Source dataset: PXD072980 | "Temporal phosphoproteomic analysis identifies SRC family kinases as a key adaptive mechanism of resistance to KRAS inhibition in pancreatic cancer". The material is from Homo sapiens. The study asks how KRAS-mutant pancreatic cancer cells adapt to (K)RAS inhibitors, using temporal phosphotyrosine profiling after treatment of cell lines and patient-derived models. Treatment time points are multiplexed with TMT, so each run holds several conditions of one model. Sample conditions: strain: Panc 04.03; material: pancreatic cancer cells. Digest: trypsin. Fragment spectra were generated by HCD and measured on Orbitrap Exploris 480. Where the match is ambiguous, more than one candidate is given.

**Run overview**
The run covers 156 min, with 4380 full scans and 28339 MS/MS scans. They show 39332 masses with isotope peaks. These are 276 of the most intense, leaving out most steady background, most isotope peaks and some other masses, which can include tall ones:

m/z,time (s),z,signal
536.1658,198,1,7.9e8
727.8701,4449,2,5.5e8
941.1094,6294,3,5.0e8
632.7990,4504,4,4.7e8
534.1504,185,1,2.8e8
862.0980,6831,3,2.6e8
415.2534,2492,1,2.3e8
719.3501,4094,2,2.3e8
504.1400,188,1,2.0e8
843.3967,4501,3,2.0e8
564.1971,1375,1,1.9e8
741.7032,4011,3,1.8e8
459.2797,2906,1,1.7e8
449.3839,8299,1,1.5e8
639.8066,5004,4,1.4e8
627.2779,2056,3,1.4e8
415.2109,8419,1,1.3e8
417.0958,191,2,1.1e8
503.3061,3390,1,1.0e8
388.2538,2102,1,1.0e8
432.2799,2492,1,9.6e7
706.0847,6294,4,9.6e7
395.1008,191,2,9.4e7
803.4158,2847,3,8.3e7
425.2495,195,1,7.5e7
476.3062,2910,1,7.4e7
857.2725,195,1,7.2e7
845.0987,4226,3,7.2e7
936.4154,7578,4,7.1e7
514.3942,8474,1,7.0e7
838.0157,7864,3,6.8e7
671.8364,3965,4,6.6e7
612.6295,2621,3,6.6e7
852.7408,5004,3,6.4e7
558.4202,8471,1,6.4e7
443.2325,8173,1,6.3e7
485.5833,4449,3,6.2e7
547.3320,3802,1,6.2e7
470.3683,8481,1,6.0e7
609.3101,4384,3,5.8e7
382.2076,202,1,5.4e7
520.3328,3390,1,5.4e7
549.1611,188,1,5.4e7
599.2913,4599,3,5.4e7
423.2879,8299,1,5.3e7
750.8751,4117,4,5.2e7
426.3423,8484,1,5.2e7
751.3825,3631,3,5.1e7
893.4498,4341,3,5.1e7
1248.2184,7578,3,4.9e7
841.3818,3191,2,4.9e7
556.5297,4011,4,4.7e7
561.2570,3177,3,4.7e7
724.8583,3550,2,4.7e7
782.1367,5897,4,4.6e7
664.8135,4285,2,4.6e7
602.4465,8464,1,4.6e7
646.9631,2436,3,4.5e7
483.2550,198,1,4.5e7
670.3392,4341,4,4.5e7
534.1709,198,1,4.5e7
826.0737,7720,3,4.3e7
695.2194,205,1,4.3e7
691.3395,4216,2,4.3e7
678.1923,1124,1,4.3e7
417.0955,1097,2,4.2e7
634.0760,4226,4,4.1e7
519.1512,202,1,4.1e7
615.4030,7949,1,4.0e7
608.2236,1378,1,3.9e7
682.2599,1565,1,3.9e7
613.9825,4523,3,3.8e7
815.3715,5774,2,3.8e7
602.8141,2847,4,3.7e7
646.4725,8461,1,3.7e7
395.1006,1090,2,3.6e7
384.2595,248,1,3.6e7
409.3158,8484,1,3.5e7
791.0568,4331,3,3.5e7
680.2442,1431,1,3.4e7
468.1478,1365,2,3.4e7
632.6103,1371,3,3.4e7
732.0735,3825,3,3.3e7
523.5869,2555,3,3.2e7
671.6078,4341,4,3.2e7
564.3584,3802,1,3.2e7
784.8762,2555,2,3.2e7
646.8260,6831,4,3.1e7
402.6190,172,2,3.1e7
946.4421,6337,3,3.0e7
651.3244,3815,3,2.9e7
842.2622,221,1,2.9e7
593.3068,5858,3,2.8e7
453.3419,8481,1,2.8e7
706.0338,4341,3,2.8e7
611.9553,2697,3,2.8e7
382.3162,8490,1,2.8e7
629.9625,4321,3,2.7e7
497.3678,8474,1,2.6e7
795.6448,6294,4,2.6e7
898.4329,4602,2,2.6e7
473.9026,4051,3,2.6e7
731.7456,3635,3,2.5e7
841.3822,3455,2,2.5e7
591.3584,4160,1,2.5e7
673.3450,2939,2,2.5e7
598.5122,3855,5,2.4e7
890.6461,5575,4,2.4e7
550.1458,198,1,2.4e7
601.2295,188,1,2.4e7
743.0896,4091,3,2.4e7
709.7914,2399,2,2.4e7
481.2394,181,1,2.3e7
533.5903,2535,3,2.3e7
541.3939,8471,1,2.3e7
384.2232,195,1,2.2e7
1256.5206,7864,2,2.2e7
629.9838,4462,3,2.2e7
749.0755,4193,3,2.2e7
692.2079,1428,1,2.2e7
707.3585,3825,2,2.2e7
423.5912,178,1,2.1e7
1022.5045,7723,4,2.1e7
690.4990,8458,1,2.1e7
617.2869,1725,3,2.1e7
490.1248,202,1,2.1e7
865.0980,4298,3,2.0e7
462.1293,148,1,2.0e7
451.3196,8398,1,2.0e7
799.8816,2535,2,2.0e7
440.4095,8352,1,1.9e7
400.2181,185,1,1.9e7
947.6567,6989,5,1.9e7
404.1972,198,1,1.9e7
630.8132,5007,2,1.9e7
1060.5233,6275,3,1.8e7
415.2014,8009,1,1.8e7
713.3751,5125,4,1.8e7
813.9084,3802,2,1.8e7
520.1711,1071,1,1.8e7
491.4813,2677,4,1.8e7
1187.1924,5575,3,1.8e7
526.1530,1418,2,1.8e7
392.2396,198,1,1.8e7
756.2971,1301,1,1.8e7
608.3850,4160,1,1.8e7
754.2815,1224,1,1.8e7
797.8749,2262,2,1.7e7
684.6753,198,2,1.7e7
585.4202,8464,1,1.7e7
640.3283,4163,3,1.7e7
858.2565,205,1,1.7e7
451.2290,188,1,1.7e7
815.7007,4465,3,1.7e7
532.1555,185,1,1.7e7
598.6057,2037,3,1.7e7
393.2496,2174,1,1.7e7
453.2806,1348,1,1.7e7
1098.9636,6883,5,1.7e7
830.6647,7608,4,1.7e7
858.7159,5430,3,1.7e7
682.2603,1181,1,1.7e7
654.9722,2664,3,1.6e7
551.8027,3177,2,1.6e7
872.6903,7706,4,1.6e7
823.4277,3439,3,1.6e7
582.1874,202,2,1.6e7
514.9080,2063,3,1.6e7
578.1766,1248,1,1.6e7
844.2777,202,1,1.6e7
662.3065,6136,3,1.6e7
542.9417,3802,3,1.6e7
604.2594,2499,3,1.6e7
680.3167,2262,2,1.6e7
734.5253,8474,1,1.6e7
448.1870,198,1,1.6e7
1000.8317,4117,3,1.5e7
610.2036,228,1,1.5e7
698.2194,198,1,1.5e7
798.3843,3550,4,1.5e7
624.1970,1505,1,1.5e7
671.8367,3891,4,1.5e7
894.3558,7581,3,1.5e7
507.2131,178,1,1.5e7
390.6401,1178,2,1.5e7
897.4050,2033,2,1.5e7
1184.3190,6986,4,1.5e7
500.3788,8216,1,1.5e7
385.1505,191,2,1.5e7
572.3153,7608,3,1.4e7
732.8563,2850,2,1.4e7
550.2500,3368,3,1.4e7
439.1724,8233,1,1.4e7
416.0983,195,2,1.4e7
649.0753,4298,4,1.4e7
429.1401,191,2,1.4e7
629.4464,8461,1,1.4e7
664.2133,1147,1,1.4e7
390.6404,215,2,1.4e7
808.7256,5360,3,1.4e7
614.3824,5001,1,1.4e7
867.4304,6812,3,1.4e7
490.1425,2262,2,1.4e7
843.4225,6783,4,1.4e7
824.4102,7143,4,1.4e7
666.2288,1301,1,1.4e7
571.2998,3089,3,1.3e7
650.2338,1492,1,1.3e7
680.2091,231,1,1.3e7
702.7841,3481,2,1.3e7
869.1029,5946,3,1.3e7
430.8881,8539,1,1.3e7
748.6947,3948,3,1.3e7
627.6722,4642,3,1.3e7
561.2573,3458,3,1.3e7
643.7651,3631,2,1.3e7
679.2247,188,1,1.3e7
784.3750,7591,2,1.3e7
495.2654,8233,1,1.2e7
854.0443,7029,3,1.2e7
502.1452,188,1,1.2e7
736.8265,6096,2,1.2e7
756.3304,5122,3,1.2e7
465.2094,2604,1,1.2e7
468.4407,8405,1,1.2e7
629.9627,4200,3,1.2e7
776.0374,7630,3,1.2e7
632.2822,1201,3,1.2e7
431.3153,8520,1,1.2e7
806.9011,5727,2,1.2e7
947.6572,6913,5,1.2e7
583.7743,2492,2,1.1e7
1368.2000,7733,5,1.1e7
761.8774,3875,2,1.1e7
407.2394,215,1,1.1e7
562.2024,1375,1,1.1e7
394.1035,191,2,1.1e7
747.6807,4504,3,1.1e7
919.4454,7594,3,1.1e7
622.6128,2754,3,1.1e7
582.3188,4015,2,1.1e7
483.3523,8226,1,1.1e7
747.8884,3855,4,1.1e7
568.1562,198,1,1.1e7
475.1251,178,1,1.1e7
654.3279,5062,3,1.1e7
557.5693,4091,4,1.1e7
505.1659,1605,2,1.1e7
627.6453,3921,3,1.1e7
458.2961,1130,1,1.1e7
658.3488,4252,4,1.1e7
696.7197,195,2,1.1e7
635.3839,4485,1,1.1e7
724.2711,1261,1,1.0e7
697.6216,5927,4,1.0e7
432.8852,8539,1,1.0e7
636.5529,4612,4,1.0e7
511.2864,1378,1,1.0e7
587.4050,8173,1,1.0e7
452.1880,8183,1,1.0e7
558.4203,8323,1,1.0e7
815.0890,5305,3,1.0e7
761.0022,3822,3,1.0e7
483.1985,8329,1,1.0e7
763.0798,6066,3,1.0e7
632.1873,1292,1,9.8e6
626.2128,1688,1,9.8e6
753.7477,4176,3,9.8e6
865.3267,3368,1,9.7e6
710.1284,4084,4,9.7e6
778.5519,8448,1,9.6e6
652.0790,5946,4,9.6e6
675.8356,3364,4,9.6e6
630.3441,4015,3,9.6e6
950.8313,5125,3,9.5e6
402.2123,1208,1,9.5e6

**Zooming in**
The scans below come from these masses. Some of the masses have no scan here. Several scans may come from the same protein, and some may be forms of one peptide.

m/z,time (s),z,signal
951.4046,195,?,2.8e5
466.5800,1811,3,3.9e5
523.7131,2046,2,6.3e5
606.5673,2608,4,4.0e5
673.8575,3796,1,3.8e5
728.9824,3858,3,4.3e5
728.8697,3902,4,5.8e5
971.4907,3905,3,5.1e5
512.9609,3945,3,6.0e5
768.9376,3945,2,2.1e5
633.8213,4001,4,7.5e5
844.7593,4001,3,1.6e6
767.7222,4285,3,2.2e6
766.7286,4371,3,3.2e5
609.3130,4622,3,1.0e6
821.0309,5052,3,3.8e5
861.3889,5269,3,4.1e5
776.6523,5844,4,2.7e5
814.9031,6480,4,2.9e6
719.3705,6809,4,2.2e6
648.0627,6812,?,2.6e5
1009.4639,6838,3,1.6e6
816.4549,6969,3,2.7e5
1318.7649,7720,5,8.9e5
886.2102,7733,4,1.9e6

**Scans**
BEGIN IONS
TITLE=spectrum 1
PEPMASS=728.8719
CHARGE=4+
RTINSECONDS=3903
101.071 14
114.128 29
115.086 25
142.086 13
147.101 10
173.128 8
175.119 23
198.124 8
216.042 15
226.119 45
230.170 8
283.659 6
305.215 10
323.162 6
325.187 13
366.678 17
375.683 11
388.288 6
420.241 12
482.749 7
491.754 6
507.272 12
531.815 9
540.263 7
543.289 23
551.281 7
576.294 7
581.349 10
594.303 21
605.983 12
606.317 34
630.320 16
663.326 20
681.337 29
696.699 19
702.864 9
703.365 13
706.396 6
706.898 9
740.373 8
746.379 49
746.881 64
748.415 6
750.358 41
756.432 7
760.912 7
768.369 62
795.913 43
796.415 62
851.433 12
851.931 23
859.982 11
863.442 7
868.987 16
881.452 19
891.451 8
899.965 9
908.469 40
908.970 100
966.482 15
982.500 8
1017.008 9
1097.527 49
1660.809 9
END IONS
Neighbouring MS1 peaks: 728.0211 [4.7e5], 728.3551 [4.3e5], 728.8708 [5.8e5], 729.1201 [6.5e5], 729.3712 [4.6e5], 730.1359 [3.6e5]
Matched peaks:
- Q immonium, 101.071
- y1, 175.119
- PQ-CO internal, 198.124
- Y(ph) immonium, 216.042
- PQ internal, 226.119
- intact tag, 305.215
- PQV internal, 325.187
- b1, 420.241
- b2, 507.272
- y7++, 531.815
- y5, 543.289
- b3-H2O, 576.294
- y8++, 581.349
- b3, 594.303
- y13+++, 605.983
- y6, 630.320
- b4-H2O, 663.326
- b4, 681.337
- y9++, 702.864
- y9++ M+1, 703.365
- a5, 740.373
- y10++, 746.379
- y10++ M+1, 746.881
- b5-H2O, 750.358
- b5, 768.369
- y11++, 795.913
- y11++ M+1, 796.415
- y12-NH3++, 851.433
- y12-NH3++ M+1, 851.931
- b6-H2O, 863.442
- b6, 881.452
- y13++, 908.469
- b7, 982.500
- b8, 1097.527
Leading candidate: [TMTpro]-DSSSSLTDPQVSY[Phospho]VK[TMTpro]SPAAER (0.99)

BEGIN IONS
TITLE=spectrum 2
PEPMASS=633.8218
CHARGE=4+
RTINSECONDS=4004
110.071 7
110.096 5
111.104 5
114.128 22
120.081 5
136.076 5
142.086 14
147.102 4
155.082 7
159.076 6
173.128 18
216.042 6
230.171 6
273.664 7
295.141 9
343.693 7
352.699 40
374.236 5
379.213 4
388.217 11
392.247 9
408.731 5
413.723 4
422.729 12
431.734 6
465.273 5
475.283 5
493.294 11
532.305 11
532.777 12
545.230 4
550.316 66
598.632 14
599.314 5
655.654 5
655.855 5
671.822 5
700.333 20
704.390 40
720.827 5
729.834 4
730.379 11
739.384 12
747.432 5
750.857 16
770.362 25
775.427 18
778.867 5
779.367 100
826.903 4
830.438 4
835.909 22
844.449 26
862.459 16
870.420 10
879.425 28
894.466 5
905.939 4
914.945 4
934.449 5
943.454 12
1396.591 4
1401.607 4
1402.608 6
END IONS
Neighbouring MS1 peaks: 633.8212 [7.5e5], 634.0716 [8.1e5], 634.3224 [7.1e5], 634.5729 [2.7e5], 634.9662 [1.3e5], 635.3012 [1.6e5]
Matched peaks:
- Y immonium, 136.076
- GP internal, 155.082
- TG internal, 159.076
- Y(ph) immonium, 216.042
- b1, 392.247
- b2-H2O, 475.283
- b2, 493.294
- b3-H2O, 532.305
- y5++, 532.777
- b3, 550.316
- y7++, 671.822
- y8++, 700.333
- b5, 704.390
- a6, 747.432
- y9++, 750.857
- y10-H2O++, 770.362
- b6, 775.427
- y10++, 779.367
- y11-H2O++, 826.903
- y11++, 835.909
- b7-H2O, 844.449
- b7, 862.459
- y12-H2O++, 870.420
- y12++, 879.425
- y13-H2O++, 905.939
- y13++, 914.945
- y14-H2O++, 934.449
- y14++, 943.454
Leading candidate: [TMTpro]-STGPGASLGTGYDRK[TMTpro]DY[Phospho]V (0.95)

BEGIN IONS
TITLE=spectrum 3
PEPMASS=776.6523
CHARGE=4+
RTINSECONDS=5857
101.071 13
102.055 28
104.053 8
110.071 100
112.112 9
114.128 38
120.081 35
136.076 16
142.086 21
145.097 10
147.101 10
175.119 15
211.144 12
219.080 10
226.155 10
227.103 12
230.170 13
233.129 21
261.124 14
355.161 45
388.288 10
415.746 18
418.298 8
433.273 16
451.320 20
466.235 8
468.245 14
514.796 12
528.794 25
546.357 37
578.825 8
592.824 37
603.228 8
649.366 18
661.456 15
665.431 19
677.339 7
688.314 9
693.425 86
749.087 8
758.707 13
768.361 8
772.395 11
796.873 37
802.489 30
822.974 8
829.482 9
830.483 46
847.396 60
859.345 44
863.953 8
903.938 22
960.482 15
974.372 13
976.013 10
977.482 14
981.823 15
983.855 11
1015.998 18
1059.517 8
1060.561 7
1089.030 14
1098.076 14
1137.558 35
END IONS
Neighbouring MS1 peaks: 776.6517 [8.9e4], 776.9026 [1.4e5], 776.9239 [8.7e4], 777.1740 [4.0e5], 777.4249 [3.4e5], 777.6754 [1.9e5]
Matched peaks:
- Q immonium, 101.071
- E immonium, 102.055
- H immonium, 110.071
- F immonium, 120.081
- Y immonium, 136.076
- y1, 175.119
- PE internal, 227.103
- PEQ internal, 355.161
- b4++, 415.746
- b1, 433.273
- PEQL internal, 468.245
- b6++, 528.794
- b2, 546.357
- b7++, 592.824
- y4, 603.228
- b8++, 649.366
- a3, 665.431
- b3, 693.425
- b14+++, 749.087
- y17+++, 758.707
- y10++, 768.361
- parent-NH3++++, 772.395
- y11++, 796.873
- a4, 802.489
- b4, 830.483
- y12++, 847.396
- y7, 859.345
- y13++, 903.938
- y14++, 960.482
- y8, 974.372
- y15-NH3++, 1015.998
- y16++, 1089.030
- y17++, 1137.558
Leading candidate: [TMTpro]-QLFHPEQLITGK[TMTpro]EDAANNY[Phospho]AR (0.99)

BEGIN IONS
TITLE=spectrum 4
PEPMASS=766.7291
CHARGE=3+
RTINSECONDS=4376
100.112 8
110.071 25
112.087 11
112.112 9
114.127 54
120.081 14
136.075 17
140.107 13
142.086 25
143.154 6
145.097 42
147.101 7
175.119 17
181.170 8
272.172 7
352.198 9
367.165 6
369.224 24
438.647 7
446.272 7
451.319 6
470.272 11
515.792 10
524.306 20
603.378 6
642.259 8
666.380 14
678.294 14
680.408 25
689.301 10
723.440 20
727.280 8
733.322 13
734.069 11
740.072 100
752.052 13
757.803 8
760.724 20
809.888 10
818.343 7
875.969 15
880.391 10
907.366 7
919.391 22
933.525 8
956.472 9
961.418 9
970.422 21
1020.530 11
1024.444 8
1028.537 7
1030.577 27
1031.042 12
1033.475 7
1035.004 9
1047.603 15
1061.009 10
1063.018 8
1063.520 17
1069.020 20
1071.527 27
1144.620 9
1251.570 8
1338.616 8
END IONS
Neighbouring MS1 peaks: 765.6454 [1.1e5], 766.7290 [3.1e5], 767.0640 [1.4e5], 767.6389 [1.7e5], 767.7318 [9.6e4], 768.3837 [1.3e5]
Matched peaks:
- R-NH3 immonium, 112.087
- F immonium, 120.081
- Y immonium, 136.075
- y1, 175.119
- y2, 272.172
- y3-NH3, 352.198
- y3, 369.224
- y4, 470.272
- y10-NH3++, 515.792
- y10++, 524.306
- y13++, 666.380
- y6, 680.408
- b3, 733.322
- parent-H3PO4+++, 734.069
- parent-H2O+++, 760.724
- b12++, 809.888
- y17++, 875.969
- b4, 880.391
- y9-NH3, 933.525
- b15-H2O++, 956.472
- b6, 1024.444
- y10-NH3, 1030.577
- y10, 1047.603
- y11-NH3, 1144.620
- b8, 1251.570
Leading candidate: [TMTpro]-Y[Phospho]GQFSGLNPGGRPITPPR (0.99)

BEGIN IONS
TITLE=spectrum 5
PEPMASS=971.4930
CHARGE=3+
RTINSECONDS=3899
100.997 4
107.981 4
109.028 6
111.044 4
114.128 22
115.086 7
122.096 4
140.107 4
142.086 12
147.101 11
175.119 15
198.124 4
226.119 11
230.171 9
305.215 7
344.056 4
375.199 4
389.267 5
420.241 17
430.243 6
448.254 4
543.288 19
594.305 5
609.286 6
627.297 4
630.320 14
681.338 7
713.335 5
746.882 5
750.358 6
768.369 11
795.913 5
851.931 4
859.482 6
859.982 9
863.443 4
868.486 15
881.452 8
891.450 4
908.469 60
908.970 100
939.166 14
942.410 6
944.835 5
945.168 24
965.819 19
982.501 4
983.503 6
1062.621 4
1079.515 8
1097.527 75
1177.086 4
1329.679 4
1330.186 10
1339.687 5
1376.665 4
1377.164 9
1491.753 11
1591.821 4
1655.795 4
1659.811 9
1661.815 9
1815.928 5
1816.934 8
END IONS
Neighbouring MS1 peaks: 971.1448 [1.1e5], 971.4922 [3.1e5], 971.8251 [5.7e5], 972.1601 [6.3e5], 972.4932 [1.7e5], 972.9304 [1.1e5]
The same neutral mass as scan 1, at another charge and at about the same time. Shared peaks include scan 1's b6, b7, b8, y1, y5, y6, y11++ and y13++.
Matched peaks:
- y1, 175.119
- PQ-CO internal, 198.124
- PQ internal, 226.119
- intact tag, 305.215
- y3, 375.199
- b1, 420.241
- y5, 543.288
- b3, 594.305
- y6, 630.320
- b4, 681.338
- b5-H2O, 750.358
- b5, 768.369
- y11++, 795.913
- b6-H2O, 863.443
- b6, 881.452
- y13++, 908.469
- y13++ M+1, 908.970
- parent-NH3+++, 965.819
- b7, 982.501
- b7 M+1, 983.503
- y7, 1062.621
- b8-H2O, 1079.515
- b8, 1097.527
- b16-NH3++, 1177.086
- y10, 1491.753
- y13, 1815.928
- y13 M+1, 1816.934
Leading candidate: [TMTpro]-DSSSSLTDPQVSY[Phospho]VK[TMTpro]SPAAER (0.70); or [TMTpro]-DSSSSLTDPQVS[Phospho]YVK[TMTpro]SPAAER (0.25)

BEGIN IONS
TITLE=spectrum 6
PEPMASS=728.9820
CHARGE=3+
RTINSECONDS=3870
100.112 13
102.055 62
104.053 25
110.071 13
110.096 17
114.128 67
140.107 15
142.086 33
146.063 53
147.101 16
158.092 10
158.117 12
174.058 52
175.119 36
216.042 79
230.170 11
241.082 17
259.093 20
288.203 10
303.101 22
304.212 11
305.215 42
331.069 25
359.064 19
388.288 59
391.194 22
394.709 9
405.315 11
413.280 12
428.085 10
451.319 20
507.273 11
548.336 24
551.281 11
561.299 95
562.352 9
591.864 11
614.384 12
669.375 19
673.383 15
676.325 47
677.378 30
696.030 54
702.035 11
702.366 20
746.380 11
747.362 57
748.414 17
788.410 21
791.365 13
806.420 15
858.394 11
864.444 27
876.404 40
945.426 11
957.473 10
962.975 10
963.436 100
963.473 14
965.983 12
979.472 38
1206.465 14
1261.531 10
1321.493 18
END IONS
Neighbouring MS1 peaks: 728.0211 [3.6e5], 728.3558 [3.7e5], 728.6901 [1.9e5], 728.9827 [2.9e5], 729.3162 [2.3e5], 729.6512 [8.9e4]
Matched peaks:
- E immonium, 102.055
- M immonium, 104.053
- a1, 146.063
- y1-NH3, 158.092
- b1, 174.058
- y1, 175.119
- Y(ph) immonium, 216.042
- EE-H2O internal, 241.082
- EE internal, 259.093
- b2, 303.101
- intact tag, 305.215
- Y[Phospho]S internal, 331.069
- DY[Phospho] internal, 359.064
- y3, 391.194
- K[TMTpro]D internal, 548.336
- y5, 561.299
- EK[TMTpro] internal, 562.352
- y6, 676.325
- EK[TMTpro]D internal, 677.378
- y7, 747.362
- K[TMTpro]DY[Phospho] internal, 791.365
- EEK[TMTpro]D internal, 806.420
- y8-H2O, 858.394
- b4, 864.444
- y8, 876.404
- y9-H2O, 945.426
- y9, 963.436
- b5, 979.472
- y10, 1206.465
- y11, 1321.493
Leading candidate: [Acetyl]-MEEK[TMTpro]DY[Phospho]SEADGLSER (0.98)

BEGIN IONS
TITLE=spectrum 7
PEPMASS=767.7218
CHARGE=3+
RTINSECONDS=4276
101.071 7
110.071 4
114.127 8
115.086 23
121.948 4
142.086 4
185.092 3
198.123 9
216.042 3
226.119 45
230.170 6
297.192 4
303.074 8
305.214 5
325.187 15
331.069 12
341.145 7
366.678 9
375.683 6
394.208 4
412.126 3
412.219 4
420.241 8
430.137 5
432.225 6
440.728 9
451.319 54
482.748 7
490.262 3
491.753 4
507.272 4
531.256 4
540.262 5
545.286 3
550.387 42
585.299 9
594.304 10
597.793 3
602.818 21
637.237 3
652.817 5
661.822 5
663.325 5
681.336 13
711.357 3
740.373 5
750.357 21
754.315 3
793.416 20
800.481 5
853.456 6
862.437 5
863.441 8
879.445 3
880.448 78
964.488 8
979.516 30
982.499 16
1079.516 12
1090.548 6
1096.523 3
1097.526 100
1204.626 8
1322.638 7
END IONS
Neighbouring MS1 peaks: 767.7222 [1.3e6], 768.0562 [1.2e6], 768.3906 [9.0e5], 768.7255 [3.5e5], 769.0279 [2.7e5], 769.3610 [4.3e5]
Against scan 1, the neutral mass is about 611.31 Da lighter. Shared peaks include scan 1's b1, b2, b3, b4, b7 and b8. Shifted by that mass, divided by the ion's charge: scan 1's y10++ to 440.728 (y4++ here), y11++ to 490.262 (y5++ here), y13++ to 602.818 (y7++ here).
Matched peaks:
- Q immonium, 101.071
- PQ-CO internal, 198.123
- Y(ph) immonium, 216.042
- PQ internal, 226.119
- SY[Phospho]-CO internal, 303.074
- intact tag, 305.214
- PQV internal, 325.187
- SY[Phospho] internal, 331.069
- DPQ internal, 341.145
- VSY[Phospho]-H2O internal, 412.126
- PQVS internal, 412.219
- b1, 420.241
- VSY[Phospho] internal, 430.137
- y4++, 440.728
- y1, 451.319
- y5++, 490.262
- b2, 507.272
- y6-H2O++, 545.286
- y2, 550.387
- b3, 594.304
- y7++, 602.818
- b4-H2O, 663.325
- b4, 681.336
- b5-H2O, 750.357
- PQVSY[Phospho]V internal, 754.315
- y3, 793.416
- y4-H2O, 862.437
- b6-H2O, 863.441
- y4, 880.448
- b7-H2O, 964.488
- y5, 979.516
- b7, 982.499
- b8-H2O, 1079.516
- y6-NH3, 1090.548
- b8, 1097.526
- y7, 1204.626
- b10, 1322.638
Leading candidate: [TMTpro]-DSSSSLTDPQVSY[Phospho]VK[TMTpro] (0.99)

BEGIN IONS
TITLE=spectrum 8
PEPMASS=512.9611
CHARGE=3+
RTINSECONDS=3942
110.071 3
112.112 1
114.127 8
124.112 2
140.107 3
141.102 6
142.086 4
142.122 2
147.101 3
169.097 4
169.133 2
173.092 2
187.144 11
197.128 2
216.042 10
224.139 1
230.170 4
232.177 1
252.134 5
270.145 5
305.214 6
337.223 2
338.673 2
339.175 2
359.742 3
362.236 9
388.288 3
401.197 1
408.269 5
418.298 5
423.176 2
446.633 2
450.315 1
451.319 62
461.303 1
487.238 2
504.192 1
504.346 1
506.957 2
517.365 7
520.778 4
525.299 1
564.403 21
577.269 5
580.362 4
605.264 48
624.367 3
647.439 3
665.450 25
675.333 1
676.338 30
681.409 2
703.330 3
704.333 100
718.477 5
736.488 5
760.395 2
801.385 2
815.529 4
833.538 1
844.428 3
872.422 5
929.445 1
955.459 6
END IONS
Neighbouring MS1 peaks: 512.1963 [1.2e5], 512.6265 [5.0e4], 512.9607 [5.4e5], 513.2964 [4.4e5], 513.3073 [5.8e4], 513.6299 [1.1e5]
Matched peaks:
- PA-CO internal, 141.102
- PA internal, 169.097
- VP-CO internal, 169.133
- AT internal, 173.092
- VP internal, 197.128
- Y(ph) immonium, 216.042
- PAT-H2O internal, 252.134
- PAT internal, 270.145
- intact tag, 305.214
- y4-H2O++, 359.742
- b1, 362.236
- y5-H2O++, 408.269
- y1, 451.319
- parent-H2O+++, 506.957
- y2, 564.403
- a2, 577.269
- b2, 605.264
- y3-H2O, 647.439
- y3, 665.450
- a3, 676.338
- b3, 704.333
- y4-H2O, 718.477
- y4, 736.488
- b4, 801.385
- y5-H2O, 815.529
- y5, 833.538
- a5, 844.428
- b5, 872.422
- b6-H2O, 955.459
Leading candidate: [TMTpro]-GY[Phospho]VPATIK[TMTpro] (0.99)

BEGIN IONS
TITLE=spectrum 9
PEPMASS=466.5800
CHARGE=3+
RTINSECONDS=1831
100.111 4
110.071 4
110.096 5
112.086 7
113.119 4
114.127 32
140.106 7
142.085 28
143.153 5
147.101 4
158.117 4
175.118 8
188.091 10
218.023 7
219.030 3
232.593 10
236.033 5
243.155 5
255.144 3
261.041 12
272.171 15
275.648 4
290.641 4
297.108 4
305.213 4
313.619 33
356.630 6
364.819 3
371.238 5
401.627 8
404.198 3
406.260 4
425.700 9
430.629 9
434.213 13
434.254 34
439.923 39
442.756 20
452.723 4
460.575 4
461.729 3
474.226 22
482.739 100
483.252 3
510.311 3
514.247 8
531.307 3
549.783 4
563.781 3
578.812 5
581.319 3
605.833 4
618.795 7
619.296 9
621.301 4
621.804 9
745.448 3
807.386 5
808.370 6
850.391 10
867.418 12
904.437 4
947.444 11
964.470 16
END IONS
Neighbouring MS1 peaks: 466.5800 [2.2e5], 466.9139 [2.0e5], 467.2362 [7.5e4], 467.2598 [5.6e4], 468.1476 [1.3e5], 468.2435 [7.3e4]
Matched peaks:
- R-NH3 immonium, 112.086
- y1, 175.118
- y2-NH3, 255.144
- y2, 272.171
- intact tag, 305.213
- y3, 371.238
- a1, 406.260
- y6-NH3++, 425.700
- y6++, 434.213
- b1, 434.254
- parent-H2O+++, 460.575
- y7-NH3++, 474.226
- y7++, 482.739
- y4-NH3, 510.311
- b5++, 514.247
- b2, 531.307
- b6++, 563.781
- y6-NH3, 850.391
- y6, 867.418
- y7-NH3, 947.444
- y7, 964.470
Leading candidate: [TMTpro]-EPPY[Phospho]RVPR (0.99)

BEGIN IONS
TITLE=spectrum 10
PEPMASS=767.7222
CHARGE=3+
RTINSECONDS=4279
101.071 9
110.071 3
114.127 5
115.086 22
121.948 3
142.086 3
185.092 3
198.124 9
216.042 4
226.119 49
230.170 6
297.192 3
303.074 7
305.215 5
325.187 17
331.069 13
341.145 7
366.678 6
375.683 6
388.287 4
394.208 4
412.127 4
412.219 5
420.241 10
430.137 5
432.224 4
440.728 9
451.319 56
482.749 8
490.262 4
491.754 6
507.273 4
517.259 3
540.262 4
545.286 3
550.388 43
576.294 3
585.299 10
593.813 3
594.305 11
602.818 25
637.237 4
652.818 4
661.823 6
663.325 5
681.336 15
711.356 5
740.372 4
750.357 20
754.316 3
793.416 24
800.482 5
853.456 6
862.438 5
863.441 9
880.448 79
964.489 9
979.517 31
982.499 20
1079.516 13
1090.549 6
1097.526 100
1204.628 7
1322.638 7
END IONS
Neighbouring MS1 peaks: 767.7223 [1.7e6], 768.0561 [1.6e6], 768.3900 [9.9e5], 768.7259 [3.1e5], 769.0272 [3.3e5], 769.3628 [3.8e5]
Same precursor as scan 7 and at about the same time. Shared peaks include that scan's y2, y3, y4, y4++, y5, y5++, y7 and y7++.
Matched peaks:
- Q immonium, 101.071
- PQ-CO internal, 198.124
- Y(ph) immonium, 216.042
- PQ internal, 226.119
- SY[Phospho]-CO internal, 303.074
- intact tag, 305.215
- PQV internal, 325.187
- SY[Phospho] internal, 331.069
- DPQ internal, 341.145
- VSY[Phospho]-H2O internal, 412.127
- PQVS internal, 412.219
- b1, 420.241
- VSY[Phospho] internal, 430.137
- y4++, 440.728
- y1, 451.319
- y5++, 490.262
- b2, 507.273
- y6-H2O++, 545.286
- y2, 550.388
- b3-H2O, 576.294
- y7-H2O++, 593.813
- b3, 594.305
- y7++, 602.818
- b4-H2O, 663.325
- b4, 681.336
- b5-H2O, 750.357
- PQVSY[Phospho]V internal, 754.316
- y3, 793.416
- y4-H2O, 862.438
- b6-H2O, 863.441
- y4, 880.448
- b7-H2O, 964.489
- y5, 979.517
- b7, 982.499
- b8-H2O, 1079.516
- y6-NH3, 1090.549
- b8, 1097.526
- y7, 1204.628
- b10, 1322.638
Leading candidate: [TMTpro]-DSSSSLTDPQVSY[Phospho]VK[TMTpro] (0.99)

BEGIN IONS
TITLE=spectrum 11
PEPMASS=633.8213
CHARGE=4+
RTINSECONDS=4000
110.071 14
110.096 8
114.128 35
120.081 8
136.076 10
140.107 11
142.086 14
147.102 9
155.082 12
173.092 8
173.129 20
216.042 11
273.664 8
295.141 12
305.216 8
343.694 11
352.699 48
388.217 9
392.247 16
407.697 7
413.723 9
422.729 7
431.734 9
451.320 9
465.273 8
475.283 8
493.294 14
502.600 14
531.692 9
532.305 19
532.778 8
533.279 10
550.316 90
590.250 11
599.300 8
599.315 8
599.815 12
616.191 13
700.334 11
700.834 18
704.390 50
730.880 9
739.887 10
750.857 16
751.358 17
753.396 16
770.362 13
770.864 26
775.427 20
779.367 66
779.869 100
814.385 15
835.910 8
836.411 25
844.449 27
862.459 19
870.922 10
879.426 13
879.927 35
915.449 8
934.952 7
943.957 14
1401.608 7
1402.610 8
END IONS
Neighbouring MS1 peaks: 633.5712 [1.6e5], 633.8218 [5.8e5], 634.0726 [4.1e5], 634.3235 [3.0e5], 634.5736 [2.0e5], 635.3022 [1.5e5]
Same precursor as scan 2 and at about the same time. Recurring here: scan 2's b6, b7, y5++, y8++, y9++, y10++, y11++ and y12++.
Matched peaks:
- Y immonium, 136.076
- GP internal, 155.082
- Y(ph) immonium, 216.042
- intact tag, 305.216
- b1, 392.247
- b2-H2O, 475.283
- b2, 493.294
- b3-H2O, 532.305
- y5++, 532.778
- y5++ M+1, 533.279
- b3, 550.316
- y8++, 700.334
- y8++ M+1, 700.834
- b5, 704.390
- y9++, 750.857
- y9++ M+1, 751.358
- y10-H2O++, 770.362
- b6, 775.427
- y10++, 779.367
- y10++ M+1, 779.869
- y11++, 835.910
- b7-H2O, 844.449
- b7, 862.459
- y12++, 879.426
Leading candidate: [TMTpro]-STGPGASLGTGYDRK[TMTpro]DY[Phospho]V (0.95)

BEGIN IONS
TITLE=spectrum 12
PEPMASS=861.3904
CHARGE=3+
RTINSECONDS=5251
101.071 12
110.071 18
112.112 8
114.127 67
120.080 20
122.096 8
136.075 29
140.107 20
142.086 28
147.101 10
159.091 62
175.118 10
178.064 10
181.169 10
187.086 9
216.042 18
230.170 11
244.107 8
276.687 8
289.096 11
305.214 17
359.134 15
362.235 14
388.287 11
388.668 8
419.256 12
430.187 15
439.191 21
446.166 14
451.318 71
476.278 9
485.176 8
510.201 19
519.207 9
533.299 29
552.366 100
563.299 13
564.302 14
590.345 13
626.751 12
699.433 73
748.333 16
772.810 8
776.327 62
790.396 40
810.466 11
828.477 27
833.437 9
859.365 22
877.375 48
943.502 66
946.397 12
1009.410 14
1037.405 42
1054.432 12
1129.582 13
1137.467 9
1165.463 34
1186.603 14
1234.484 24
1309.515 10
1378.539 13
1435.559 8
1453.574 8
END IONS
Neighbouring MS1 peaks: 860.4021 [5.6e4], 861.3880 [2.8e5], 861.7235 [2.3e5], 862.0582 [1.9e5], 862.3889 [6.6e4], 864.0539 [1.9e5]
Matched peaks:
- Q immonium, 101.071
- F immonium, 120.080
- Y immonium, 136.075
- W immonium, 159.091
- Y(ph) immonium, 216.042
- GW internal, 244.107
- y2++, 276.687
- C[Carbamidomethyl]Q internal, 289.096
- intact tag, 305.214
- GWD internal, 359.134
- b1, 362.235
- b2, 419.256
- SGWD internal, 446.166
- y1, 451.318
- b3, 476.278
- b4, 533.299
- y2, 552.366
- y3, 699.433
- a5, 748.333
- b5, 776.327
- y4-H2O, 810.466
- y4, 828.477
- b6-H2O, 859.365
- b6, 877.375
- y5, 943.502
- a7, 1009.410
- b7, 1037.405
- y6, 1129.582
- a8, 1137.467
- b8, 1165.463
- y7, 1186.603
- b9-H2O, 1234.484
- b10, 1309.515
- b11-H2O, 1378.539
- b12-H2O, 1435.559
- b12, 1453.574
Leading candidate: [TMTpro]-GGGGY[Phospho]TC[Carbamidomethyl]QSGSGWDEFTK[TMTpro] (0.99)

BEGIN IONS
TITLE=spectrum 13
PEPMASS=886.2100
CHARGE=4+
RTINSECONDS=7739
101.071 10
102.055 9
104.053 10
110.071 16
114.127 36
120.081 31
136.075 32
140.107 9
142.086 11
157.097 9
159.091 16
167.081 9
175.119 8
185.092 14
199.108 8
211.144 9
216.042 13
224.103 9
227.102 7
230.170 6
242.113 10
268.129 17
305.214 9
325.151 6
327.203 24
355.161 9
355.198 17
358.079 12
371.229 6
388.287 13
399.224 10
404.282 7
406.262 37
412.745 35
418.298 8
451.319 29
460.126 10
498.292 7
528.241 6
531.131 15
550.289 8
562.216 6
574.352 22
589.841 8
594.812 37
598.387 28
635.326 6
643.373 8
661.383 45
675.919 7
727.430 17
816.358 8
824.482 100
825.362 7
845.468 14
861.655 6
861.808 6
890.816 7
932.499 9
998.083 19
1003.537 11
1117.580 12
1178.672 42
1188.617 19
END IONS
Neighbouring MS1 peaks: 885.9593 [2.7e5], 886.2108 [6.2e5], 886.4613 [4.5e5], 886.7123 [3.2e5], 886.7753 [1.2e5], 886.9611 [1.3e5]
Matched peaks:
- E immonium, 102.055
- F immonium, 120.081
- Y immonium, 136.075
- SP-CO internal, 157.097
- SP-H2O internal, 167.081
- SP internal, 185.092
- PE-CO internal, 199.108
- LP internal, 211.144
- Y(ph) immonium, 216.042
- PSG-H2O internal, 224.103
- PE internal, 227.102
- PSG internal, 242.113
- intact tag, 305.214
- PSGL internal, 355.198
- PSTL internal, 399.224
- b1, 406.262
- y4++, 412.745
- y1, 451.319
- PSTLV internal, 498.292
- PSSANA internal, 528.241
- b3, 574.352
- y8++, 589.841
- y2, 598.387
- b4-H2O, 643.373
- b4, 661.383
- y3, 727.430
- y4, 824.482
- b6, 845.468
- b7, 932.499
- b8, 1003.537
- b9, 1117.580
- y8, 1178.672
- b10, 1188.617
Leading candidate: [TMTpro]-TPASPSSANAFY[Phospho]SLSPSTLVPSGLPEFK[TMTpro] picked at isotope +1 (0.50); or [TMTpro]-TPASPSSANAFYSLS[Phospho]PSTLVPSGLPEFK[TMTpro] picked at isotope +1 (0.20); or [TMTpro]-TPASPSSANAFYS[Phospho]LSPSTLVPSGLPEFK[TMTpro] picked at isotope +1 (0.05)

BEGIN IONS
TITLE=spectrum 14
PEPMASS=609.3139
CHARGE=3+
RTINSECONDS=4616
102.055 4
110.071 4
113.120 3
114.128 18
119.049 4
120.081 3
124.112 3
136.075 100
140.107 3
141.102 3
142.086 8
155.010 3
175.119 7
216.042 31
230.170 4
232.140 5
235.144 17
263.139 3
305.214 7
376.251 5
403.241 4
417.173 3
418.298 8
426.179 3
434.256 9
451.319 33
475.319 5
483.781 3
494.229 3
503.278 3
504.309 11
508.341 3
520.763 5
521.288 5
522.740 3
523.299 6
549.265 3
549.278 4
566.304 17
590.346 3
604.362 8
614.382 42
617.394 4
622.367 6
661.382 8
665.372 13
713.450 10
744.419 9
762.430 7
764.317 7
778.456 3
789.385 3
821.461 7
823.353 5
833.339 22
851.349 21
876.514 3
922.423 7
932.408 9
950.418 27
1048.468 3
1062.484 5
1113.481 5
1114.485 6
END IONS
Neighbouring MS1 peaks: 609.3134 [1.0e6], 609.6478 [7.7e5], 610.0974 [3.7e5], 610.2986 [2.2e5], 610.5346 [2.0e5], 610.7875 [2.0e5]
Matched peaks:
- E immonium, 102.055
- Y immonium, 136.075
- Y(ph) immonium, 216.042
- VY-CO internal, 235.144
- VY internal, 263.139
- intact tag, 305.214
- b1, 434.256
- y1, 451.319
- b2-H2O, 503.278
- b2, 521.288
- y6-NH3++, 523.299
- y2, 614.382
- y3, 713.450
- b3, 764.317
- a4, 823.353
- b4-H2O, 833.339
- b4, 851.349
- y4, 876.514
- a5, 922.423
- b5-H2O, 932.408
- b5, 950.418
- b6, 1113.481
- b6 M+1, 1114.485
Leading candidate: [TMTpro]-ESY[Phospho]SVYVYK[TMTpro] (0.99)

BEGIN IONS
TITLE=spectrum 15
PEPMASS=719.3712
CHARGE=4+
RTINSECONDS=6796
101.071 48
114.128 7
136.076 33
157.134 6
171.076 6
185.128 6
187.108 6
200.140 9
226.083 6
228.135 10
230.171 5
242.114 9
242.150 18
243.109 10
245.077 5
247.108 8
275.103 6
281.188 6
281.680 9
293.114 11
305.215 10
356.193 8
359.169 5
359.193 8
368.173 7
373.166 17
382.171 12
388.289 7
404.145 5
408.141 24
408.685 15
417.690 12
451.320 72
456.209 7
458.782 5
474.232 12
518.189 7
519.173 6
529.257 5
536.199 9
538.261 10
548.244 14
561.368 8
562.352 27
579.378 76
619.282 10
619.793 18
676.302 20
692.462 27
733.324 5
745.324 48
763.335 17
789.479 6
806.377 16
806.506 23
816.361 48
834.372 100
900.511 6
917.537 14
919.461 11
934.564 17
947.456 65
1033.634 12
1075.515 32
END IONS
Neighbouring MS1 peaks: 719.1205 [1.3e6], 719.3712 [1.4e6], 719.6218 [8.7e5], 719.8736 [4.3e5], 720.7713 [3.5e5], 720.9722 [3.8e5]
Matched peaks:
- Q immonium, 101.071
- Y immonium, 136.076
- AL-CO internal, 157.134
- AL internal, 185.128
- VS internal, 187.108
- VQ-CO internal, 200.140
- VQ internal, 228.135
- LQ internal, 242.150
- QN internal, 243.109
- ED internal, 245.077
- YE-H2O internal, 275.103
- y2-NH3++, 281.680
- YE internal, 293.114
- intact tag, 305.215
- QNL internal, 356.193
- VSTA internal, 359.193
- YED internal, 408.141
- y1, 451.320
- QYED internal, 536.199
- b1, 548.244
- y2-H2O, 561.368
- y2-NH3, 562.352
- y2, 579.378
- b2, 619.282
- b3, 676.302
- y3, 692.462
- b4-H2O, 745.324
- b4, 763.335
- y4-NH3, 789.479
- a5, 806.377
- y4, 806.506
- b5-H2O, 816.361
- b5, 834.372
- y5-NH3, 917.537
- a6, 919.461
- y5, 934.564
- b6, 947.456
- y6, 1033.634
- b7, 1075.515
Leading candidate: [TMTpro]-Y[Phospho]AGSALQYEDVSTAVQNLQK[TMTpro] picked at isotope +1 (0.90)

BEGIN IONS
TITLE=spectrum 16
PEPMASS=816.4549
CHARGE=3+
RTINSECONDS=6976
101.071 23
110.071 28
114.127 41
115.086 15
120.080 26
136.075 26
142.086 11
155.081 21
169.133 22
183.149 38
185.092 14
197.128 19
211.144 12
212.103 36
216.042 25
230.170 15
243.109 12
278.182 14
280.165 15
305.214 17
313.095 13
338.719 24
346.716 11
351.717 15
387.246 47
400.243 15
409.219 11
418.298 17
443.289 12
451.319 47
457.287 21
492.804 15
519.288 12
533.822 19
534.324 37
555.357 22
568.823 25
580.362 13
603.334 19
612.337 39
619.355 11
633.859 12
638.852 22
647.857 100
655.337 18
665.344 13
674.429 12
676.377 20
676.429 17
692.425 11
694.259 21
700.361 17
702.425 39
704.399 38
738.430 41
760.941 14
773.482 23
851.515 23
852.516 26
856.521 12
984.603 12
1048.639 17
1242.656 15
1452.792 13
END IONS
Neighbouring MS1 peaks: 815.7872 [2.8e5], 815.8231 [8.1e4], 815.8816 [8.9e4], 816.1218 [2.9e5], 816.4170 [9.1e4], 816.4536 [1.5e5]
Matched peaks:
- H immonium, 110.071
- F immonium, 120.080
- Y immonium, 136.075
- Y(ph) immonium, 216.042
- b2++, 278.182
- intact tag, 305.214
- b3++, 351.717
- b4++, 400.243
- b1, 418.298
- y1, 451.319
- b7-H2O++, 533.822
- b7-H2O++ M+1, 534.324
- b2, 555.357
- y2, 580.362
- b8-H2O++, 655.337
- a3, 674.429
- b3, 702.425
- y4, 738.430
- y5, 851.515
- y5 M+1, 852.516
Leading candidate: [TMTpro]-IHFPLATY[Phospho]APVISAEK[TMTpro] picked at isotope +2 (0.65); or [TMTpro]-IHFPLAT[Phospho]YAPVISAEK[TMTpro] picked at isotope +2 (0.25)

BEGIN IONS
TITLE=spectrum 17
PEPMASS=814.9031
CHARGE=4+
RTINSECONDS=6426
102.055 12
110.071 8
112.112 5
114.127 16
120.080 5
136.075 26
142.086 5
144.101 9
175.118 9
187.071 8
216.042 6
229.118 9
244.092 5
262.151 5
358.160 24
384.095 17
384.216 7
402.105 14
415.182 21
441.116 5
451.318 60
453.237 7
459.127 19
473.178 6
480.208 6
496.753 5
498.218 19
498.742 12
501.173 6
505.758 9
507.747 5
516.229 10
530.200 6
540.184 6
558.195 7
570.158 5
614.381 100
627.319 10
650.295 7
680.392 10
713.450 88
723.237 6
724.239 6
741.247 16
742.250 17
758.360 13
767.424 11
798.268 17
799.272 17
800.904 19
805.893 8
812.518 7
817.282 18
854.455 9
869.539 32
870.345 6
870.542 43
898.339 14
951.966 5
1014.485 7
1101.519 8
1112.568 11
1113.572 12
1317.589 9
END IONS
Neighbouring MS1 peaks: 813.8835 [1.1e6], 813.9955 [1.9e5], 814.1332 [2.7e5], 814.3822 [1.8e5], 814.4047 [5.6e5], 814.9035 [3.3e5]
Matched peaks:
- E immonium, 102.055
- F immonium, 120.080
- y1, 451.318
- b3, 680.392
- b4, 767.424
- b5, 854.455
- b6, 1014.485
- b7, 1101.519
- b9, 1317.589
Leading candidate: [TMTpro]-EVFSSC[Carbamidomethyl]SSEVVLNT[Phospho]PQPSALEC[Carbamidomethyl]K[TMTpro] (0.65); or [TMTpro]-EVFSSC[Carbamidomethyl]SSEVVLNTPQPS[Phospho]ALEC[Carbamidomethyl]K[TMTpro] (0.10); or [TMTpro]-EVFSSC[Carbamidomethyl]SS[Phospho]EVVLNTPQPSALEC[Carbamidomethyl]K[TMTpro] (0.10)

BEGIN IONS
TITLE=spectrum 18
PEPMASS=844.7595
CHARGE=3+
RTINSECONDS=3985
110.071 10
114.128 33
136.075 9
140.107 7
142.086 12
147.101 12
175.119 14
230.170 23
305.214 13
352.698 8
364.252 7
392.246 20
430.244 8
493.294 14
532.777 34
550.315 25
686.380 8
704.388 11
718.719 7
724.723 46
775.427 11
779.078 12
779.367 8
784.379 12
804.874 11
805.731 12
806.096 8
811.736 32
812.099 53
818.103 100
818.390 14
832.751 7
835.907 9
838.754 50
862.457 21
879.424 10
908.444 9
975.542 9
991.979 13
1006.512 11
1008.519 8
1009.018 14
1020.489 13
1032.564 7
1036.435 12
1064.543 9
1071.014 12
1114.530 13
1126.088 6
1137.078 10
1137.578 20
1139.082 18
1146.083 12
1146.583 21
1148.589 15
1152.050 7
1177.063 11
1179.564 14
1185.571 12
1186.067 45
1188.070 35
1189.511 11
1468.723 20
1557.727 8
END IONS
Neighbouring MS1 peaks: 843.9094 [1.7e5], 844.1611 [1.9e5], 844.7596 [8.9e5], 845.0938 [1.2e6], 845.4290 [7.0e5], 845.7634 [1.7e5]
The same neutral mass as scan 11, at another charge and at about the same time. The peaks in common include scan 11's b3, b5, b6, b7, y5++, y10++, y11++ and y12++.
Matched peaks:
- Y immonium, 136.075
- intact tag, 305.214
- a1, 364.252
- b1, 392.246
- b2, 493.294
- y5++, 532.777
- b3, 550.315
- b5-H2O, 686.380
- b5, 704.388
- b6, 775.427
- y10++, 779.367
- parent-H3PO4+++, 812.099
- y11++, 835.907
- parent-H2O+++, 838.754
- b7, 862.457
- y12++, 879.424
- y4, 908.444
- b8, 975.542
- y15++, 991.979
- y16++, 1020.489
- b9, 1032.564
- y5, 1064.543
- y17++, 1071.014
- y6, 1179.564
- b13, 1468.723
- y10, 1557.727
Leading candidate: [TMTpro]-STGPGASLGTGYDRK[TMTpro]DY[Phospho]V (0.99)

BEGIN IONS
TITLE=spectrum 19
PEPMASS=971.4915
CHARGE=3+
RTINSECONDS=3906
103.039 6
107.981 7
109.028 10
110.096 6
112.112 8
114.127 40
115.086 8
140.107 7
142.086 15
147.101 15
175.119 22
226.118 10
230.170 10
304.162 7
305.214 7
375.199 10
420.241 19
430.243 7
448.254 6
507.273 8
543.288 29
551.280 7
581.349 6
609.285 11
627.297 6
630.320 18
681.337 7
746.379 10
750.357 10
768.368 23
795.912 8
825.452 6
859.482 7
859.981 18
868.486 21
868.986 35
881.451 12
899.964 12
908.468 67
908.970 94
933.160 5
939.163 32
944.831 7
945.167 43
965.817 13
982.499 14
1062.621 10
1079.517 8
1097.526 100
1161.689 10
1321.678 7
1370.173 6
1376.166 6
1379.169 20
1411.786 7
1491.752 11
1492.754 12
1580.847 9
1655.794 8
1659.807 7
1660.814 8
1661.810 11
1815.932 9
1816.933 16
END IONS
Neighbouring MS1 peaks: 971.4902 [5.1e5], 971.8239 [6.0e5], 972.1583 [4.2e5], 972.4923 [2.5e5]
Same neutral mass as scan 1, in a different charge state and at about the same time. Recurring here: scan 1's b8, y1, y5, y6, y8++, y10++, y11++ and y13++.
Matched peaks:
- y1, 175.119
- PQ internal, 226.118
- y2, 304.162
- intact tag, 305.214
- y3, 375.199
- b1, 420.241
- b2, 507.273
- y5, 543.288
- y8++, 581.349
- y6, 630.320
- b4, 681.337
- y10++, 746.379
- b5-H2O, 750.357
- b5, 768.368
- y11++, 795.912
- b6, 881.451
- y13++, 908.468
- y13++ M+1, 908.970
- parent-NH3+++, 965.817
- b7, 982.499
- y7, 1062.621
- b8-H2O, 1079.517
- b8, 1097.526
- y8, 1161.689
- y10, 1491.752
- y10 M+1, 1492.754
- y13, 1815.932
- y13 M+1, 1816.933
Leading candidate: [TMTpro]-DSSSSLTDPQVSY[Phospho]VK[TMTpro]SPAAER (0.95); or [TMTpro]-DSSSSLTDPQVS[Phospho]YVK[TMTpro]SPAAER (0.05)

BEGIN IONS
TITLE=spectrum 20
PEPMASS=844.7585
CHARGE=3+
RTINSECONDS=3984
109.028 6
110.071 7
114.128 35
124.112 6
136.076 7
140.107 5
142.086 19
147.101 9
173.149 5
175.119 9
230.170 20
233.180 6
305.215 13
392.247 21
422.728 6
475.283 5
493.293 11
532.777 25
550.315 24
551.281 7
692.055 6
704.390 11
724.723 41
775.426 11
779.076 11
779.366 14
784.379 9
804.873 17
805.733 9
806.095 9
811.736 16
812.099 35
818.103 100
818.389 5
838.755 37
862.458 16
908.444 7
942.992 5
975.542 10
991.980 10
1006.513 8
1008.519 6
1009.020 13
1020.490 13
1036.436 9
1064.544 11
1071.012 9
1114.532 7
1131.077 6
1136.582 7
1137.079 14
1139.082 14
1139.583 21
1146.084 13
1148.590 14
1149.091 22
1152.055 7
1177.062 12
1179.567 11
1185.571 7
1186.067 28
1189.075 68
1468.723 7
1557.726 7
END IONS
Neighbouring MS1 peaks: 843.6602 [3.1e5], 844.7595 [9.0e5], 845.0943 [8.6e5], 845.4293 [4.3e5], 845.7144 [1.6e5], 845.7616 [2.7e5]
The same neutral mass as scan 11, in a different charge state and at about the same time. Recurring here: scan 11's b1, b2, b3, b5, b6, b7, y5++ and y10++.
Matched peaks:
- Y immonium, 136.076
- intact tag, 305.215
- b1, 392.247
- b2-H2O, 475.283
- b2, 493.293
- y5++, 532.777
- b3, 550.315
- b5, 704.390
- b6, 775.426
- y10++, 779.366
- parent-H3PO4+++, 812.099
- parent-H2O+++, 838.755
- b7, 862.458
- y4, 908.444
- b8, 975.542
- y15++, 991.980
- y16++, 1020.490
- y5, 1064.544
- y17++, 1071.012
- y6, 1179.567
- b13, 1468.723
- y10, 1557.726
Leading candidate: [TMTpro]-STGPGASLGTGYDRK[TMTpro]DY[Phospho]V (0.99)

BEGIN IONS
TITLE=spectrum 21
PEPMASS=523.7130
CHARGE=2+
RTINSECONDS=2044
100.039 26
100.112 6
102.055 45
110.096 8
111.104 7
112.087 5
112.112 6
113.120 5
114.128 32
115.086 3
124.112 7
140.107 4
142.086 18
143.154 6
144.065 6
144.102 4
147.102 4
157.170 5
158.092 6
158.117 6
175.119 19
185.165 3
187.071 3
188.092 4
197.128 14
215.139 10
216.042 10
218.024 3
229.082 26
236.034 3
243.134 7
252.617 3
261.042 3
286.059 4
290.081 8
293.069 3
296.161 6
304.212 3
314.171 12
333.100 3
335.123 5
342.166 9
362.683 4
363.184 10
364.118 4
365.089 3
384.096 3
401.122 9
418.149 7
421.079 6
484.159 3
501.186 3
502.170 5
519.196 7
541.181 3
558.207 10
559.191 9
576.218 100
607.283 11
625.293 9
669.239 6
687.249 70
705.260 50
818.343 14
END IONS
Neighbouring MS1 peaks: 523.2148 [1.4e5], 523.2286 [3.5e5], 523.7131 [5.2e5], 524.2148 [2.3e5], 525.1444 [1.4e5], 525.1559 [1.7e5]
Matched peaks:
- b1, 100.039
- E immonium, 102.055
- R-NH3 immonium, 112.087
- y1-NH3, 158.092
- y1, 175.119
- EG internal, 187.071
- EI-CO internal, 215.139
- Y(ph) immonium, 216.042
- b2, 229.082
- EI internal, 243.134
- a3, 314.171
- b3, 342.166
- y2-NH3, 401.122
- y2, 418.149
- y3-H2O, 501.186
- y3-NH3, 502.170
- y3, 519.196
- y4-H2O, 558.207
- y4-NH3, 559.191
- y4, 576.218
- y5-H2O, 687.249
- y5, 705.260
- y6, 818.343
Leading candidate: [Acetyl]-GEIEGTY[Phospho]R (0.99)

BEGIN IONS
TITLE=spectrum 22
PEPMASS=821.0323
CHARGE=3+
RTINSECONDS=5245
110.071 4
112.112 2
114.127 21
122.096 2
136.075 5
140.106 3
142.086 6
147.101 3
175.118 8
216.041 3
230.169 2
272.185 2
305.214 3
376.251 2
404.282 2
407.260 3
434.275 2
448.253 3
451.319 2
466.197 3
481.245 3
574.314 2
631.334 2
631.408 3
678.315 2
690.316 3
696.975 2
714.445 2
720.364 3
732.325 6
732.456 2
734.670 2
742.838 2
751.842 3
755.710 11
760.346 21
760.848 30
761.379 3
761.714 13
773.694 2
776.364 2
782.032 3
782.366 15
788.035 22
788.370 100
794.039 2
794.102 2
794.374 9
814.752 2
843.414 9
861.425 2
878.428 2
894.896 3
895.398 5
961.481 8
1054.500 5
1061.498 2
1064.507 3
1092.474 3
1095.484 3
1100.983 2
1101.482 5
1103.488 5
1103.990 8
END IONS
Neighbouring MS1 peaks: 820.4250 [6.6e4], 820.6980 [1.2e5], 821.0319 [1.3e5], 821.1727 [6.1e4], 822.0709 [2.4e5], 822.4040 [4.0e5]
Matched peaks:
- Y immonium, 136.075
- y1, 175.118
- Y(ph) immonium, 216.041
- intact tag, 305.214
- b1, 376.251
- b3-H3PO4, 574.314
- b4-H3PO4, 631.334
- y8, 678.315
- b10-H3PO4++, 742.838
- y14++, 760.346
- y14++ M+1, 760.848
- parent-H3PO4+++, 788.035
- parent-H3PO4+++ M+1, 788.370
- b6-H3PO4, 843.414
- y10, 878.428
- y17++, 894.896
- y17++ M+1, 895.398
Leading candidate: [TMTpro]-AES[Phospho]GPDLRY[Phospho]EVTSGGGGTSR picked at isotope +1 (0.90)

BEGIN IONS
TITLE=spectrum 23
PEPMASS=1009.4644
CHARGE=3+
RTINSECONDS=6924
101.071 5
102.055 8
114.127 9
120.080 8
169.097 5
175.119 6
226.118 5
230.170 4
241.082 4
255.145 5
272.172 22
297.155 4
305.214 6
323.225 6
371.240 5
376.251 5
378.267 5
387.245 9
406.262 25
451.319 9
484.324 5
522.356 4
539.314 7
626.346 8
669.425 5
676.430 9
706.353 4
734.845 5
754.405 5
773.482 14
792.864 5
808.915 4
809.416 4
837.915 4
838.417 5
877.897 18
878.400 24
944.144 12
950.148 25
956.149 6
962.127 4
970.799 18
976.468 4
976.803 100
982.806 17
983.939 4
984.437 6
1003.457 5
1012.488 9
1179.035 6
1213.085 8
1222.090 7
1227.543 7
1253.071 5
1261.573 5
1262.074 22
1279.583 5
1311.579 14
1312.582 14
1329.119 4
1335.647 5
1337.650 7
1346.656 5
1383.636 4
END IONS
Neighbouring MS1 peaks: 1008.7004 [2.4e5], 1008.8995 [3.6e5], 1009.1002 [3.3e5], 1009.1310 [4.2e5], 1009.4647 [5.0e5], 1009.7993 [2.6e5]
Matched peaks:
- E immonium, 102.055
- F immonium, 120.080
- y1, 175.119
- y2-NH3, 255.145
- y2, 272.172
- intact tag, 305.214
- y3, 371.240
- a1, 378.267
- b1, 406.262
- y4, 484.324
- b12-H3PO4++, 808.915
- b12-H3PO4++ M+1, 809.416
- y14++, 877.897
- y14++ M+1, 878.400
- parent-H3PO4+++, 976.468
- parent-H3PO4+++ M+1, 976.803
- y16++, 983.939
- y16++ M+1, 984.437
- parent-NH3+++, 1003.457
- y21-H3PO4++, 1261.573
- y21-H3PO4++ M+1, 1262.074
- y10, 1311.579
- y10 M+1, 1312.582
Leading candidate: [TMTpro]-TPS[Phospho]FELPDASERPPTY[Phospho]C[Carbamidomethyl]ELVPR picked at isotope +1 (0.90)

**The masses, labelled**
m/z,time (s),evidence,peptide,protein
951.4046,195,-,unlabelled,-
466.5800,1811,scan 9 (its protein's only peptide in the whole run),[TMTpro]-EPPY[Phospho]RVPR,MATR3 (rests on one peptide)
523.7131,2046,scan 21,[Acetyl]-GEIEGTY[Phospho]R,FARP2
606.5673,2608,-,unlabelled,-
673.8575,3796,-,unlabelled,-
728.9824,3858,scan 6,[Acetyl]-MEEK[TMTpro]DY[Phospho]SEADGLSER,EPB41L1
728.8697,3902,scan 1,[TMTpro]-DSSSSLTDPQVSY[Phospho]VK[TMTpro]SPAAER,FARP2
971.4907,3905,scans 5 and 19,[TMTpro]-DSSSSLTDPQVSY[Phospho]VK[TMTpro]SPAAER (site uncertain),FARP2
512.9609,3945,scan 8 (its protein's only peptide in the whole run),[TMTpro]-GY[Phospho]VPATIK[TMTpro],STAT6 (rests on one peptide)
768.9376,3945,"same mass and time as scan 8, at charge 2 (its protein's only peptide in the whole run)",[TMTpro]-GY[Phospho]VPATIK[TMTpro],STAT6 (rests on one peptide)
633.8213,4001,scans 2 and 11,[TMTpro]-STGPGASLGTGYDRK[TMTpro]DY[Phospho]V,CLDN3
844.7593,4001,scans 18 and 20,[TMTpro]-STGPGASLGTGYDRK[TMTpro]DY[Phospho]V,CLDN3
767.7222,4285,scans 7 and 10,[TMTpro]-DSSSSLTDPQVSY[Phospho]VK[TMTpro],FARP2
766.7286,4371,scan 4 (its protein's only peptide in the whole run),[TMTpro]-Y[Phospho]GQFSGLNPGGRPITPPR,PPP1CA (rests on one peptide)
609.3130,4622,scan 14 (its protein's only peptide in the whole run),[TMTpro]-ESY[Phospho]SVYVYK[TMTpro],H2BC5 (or a close relative) (rests on one peptide)
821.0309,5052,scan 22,[TMTpro]-AES[Phospho]GPDLRY[Phospho]EVTSGGGGTSR picked at isotope +1,DSP
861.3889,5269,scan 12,[TMTpro]-GGGGY[Phospho]TC[Carbamidomethyl]QSGSGWDEFTK[TMTpro],DSP
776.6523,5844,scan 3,[TMTpro]-QLFHPEQLITGK[TMTpro]EDAANNY[Phospho]AR,TUBA1B (or a close relative)
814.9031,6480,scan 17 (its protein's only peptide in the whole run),[TMTpro]-EVFSSC[Carbamidomethyl]SSEVVLNT[Phospho]PQPSALEC[Carbamidomethyl]K[TMTpro] (site uncertain),AHNAK (rests on one peptide)
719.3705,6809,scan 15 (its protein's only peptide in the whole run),[TMTpro]-Y[Phospho]AGSALQYEDVSTAVQNLQK[TMTpro] picked at isotope +1,VTA1 (rests on one peptide)
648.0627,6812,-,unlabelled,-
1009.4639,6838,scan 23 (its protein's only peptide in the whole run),[TMTpro]-TPS[Phospho]FELPDASERPPTY[Phospho]C[Carbamidomethyl]ELVPR picked at isotope +1,SH2D3A (rests on one peptide)
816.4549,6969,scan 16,[TMTpro]-IHFPLATY[Phospho]APVISAEK[TMTpro] picked at isotope +2 (site uncertain),TUBA1B (or a close relative)
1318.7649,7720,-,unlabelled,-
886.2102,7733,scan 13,[TMTpro]-TPASPSSANAFY[Phospho]SLSPSTLVPSGLPEFK[TMTpro] picked at isotope +1 (uncertain),"FARP2, if the peptide is right"

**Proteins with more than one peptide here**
- Scans 1, 5, 7, 10, 19 and 21: 3 peptides of FERM, ARHGEF and pleckstrin domain-containing protein 2 (FARP2, O94887). These scans cover residues 2-9 and 424-444 of its 1054 residues. Scan 13 may belong here too.
- Scans 3 and 16: 2 peptides of Tubulin alpha-1B chain (TUBA1B, P68363). These scans cover residues 85-105 and 265-280 of its 451 residues. Each could also come from a close relative.
- Scans 12 and 22: 2 peptides of Desmoplakin (DSP, P15924). These scans cover residues 20-39 and 168-185 of its 2871 residues.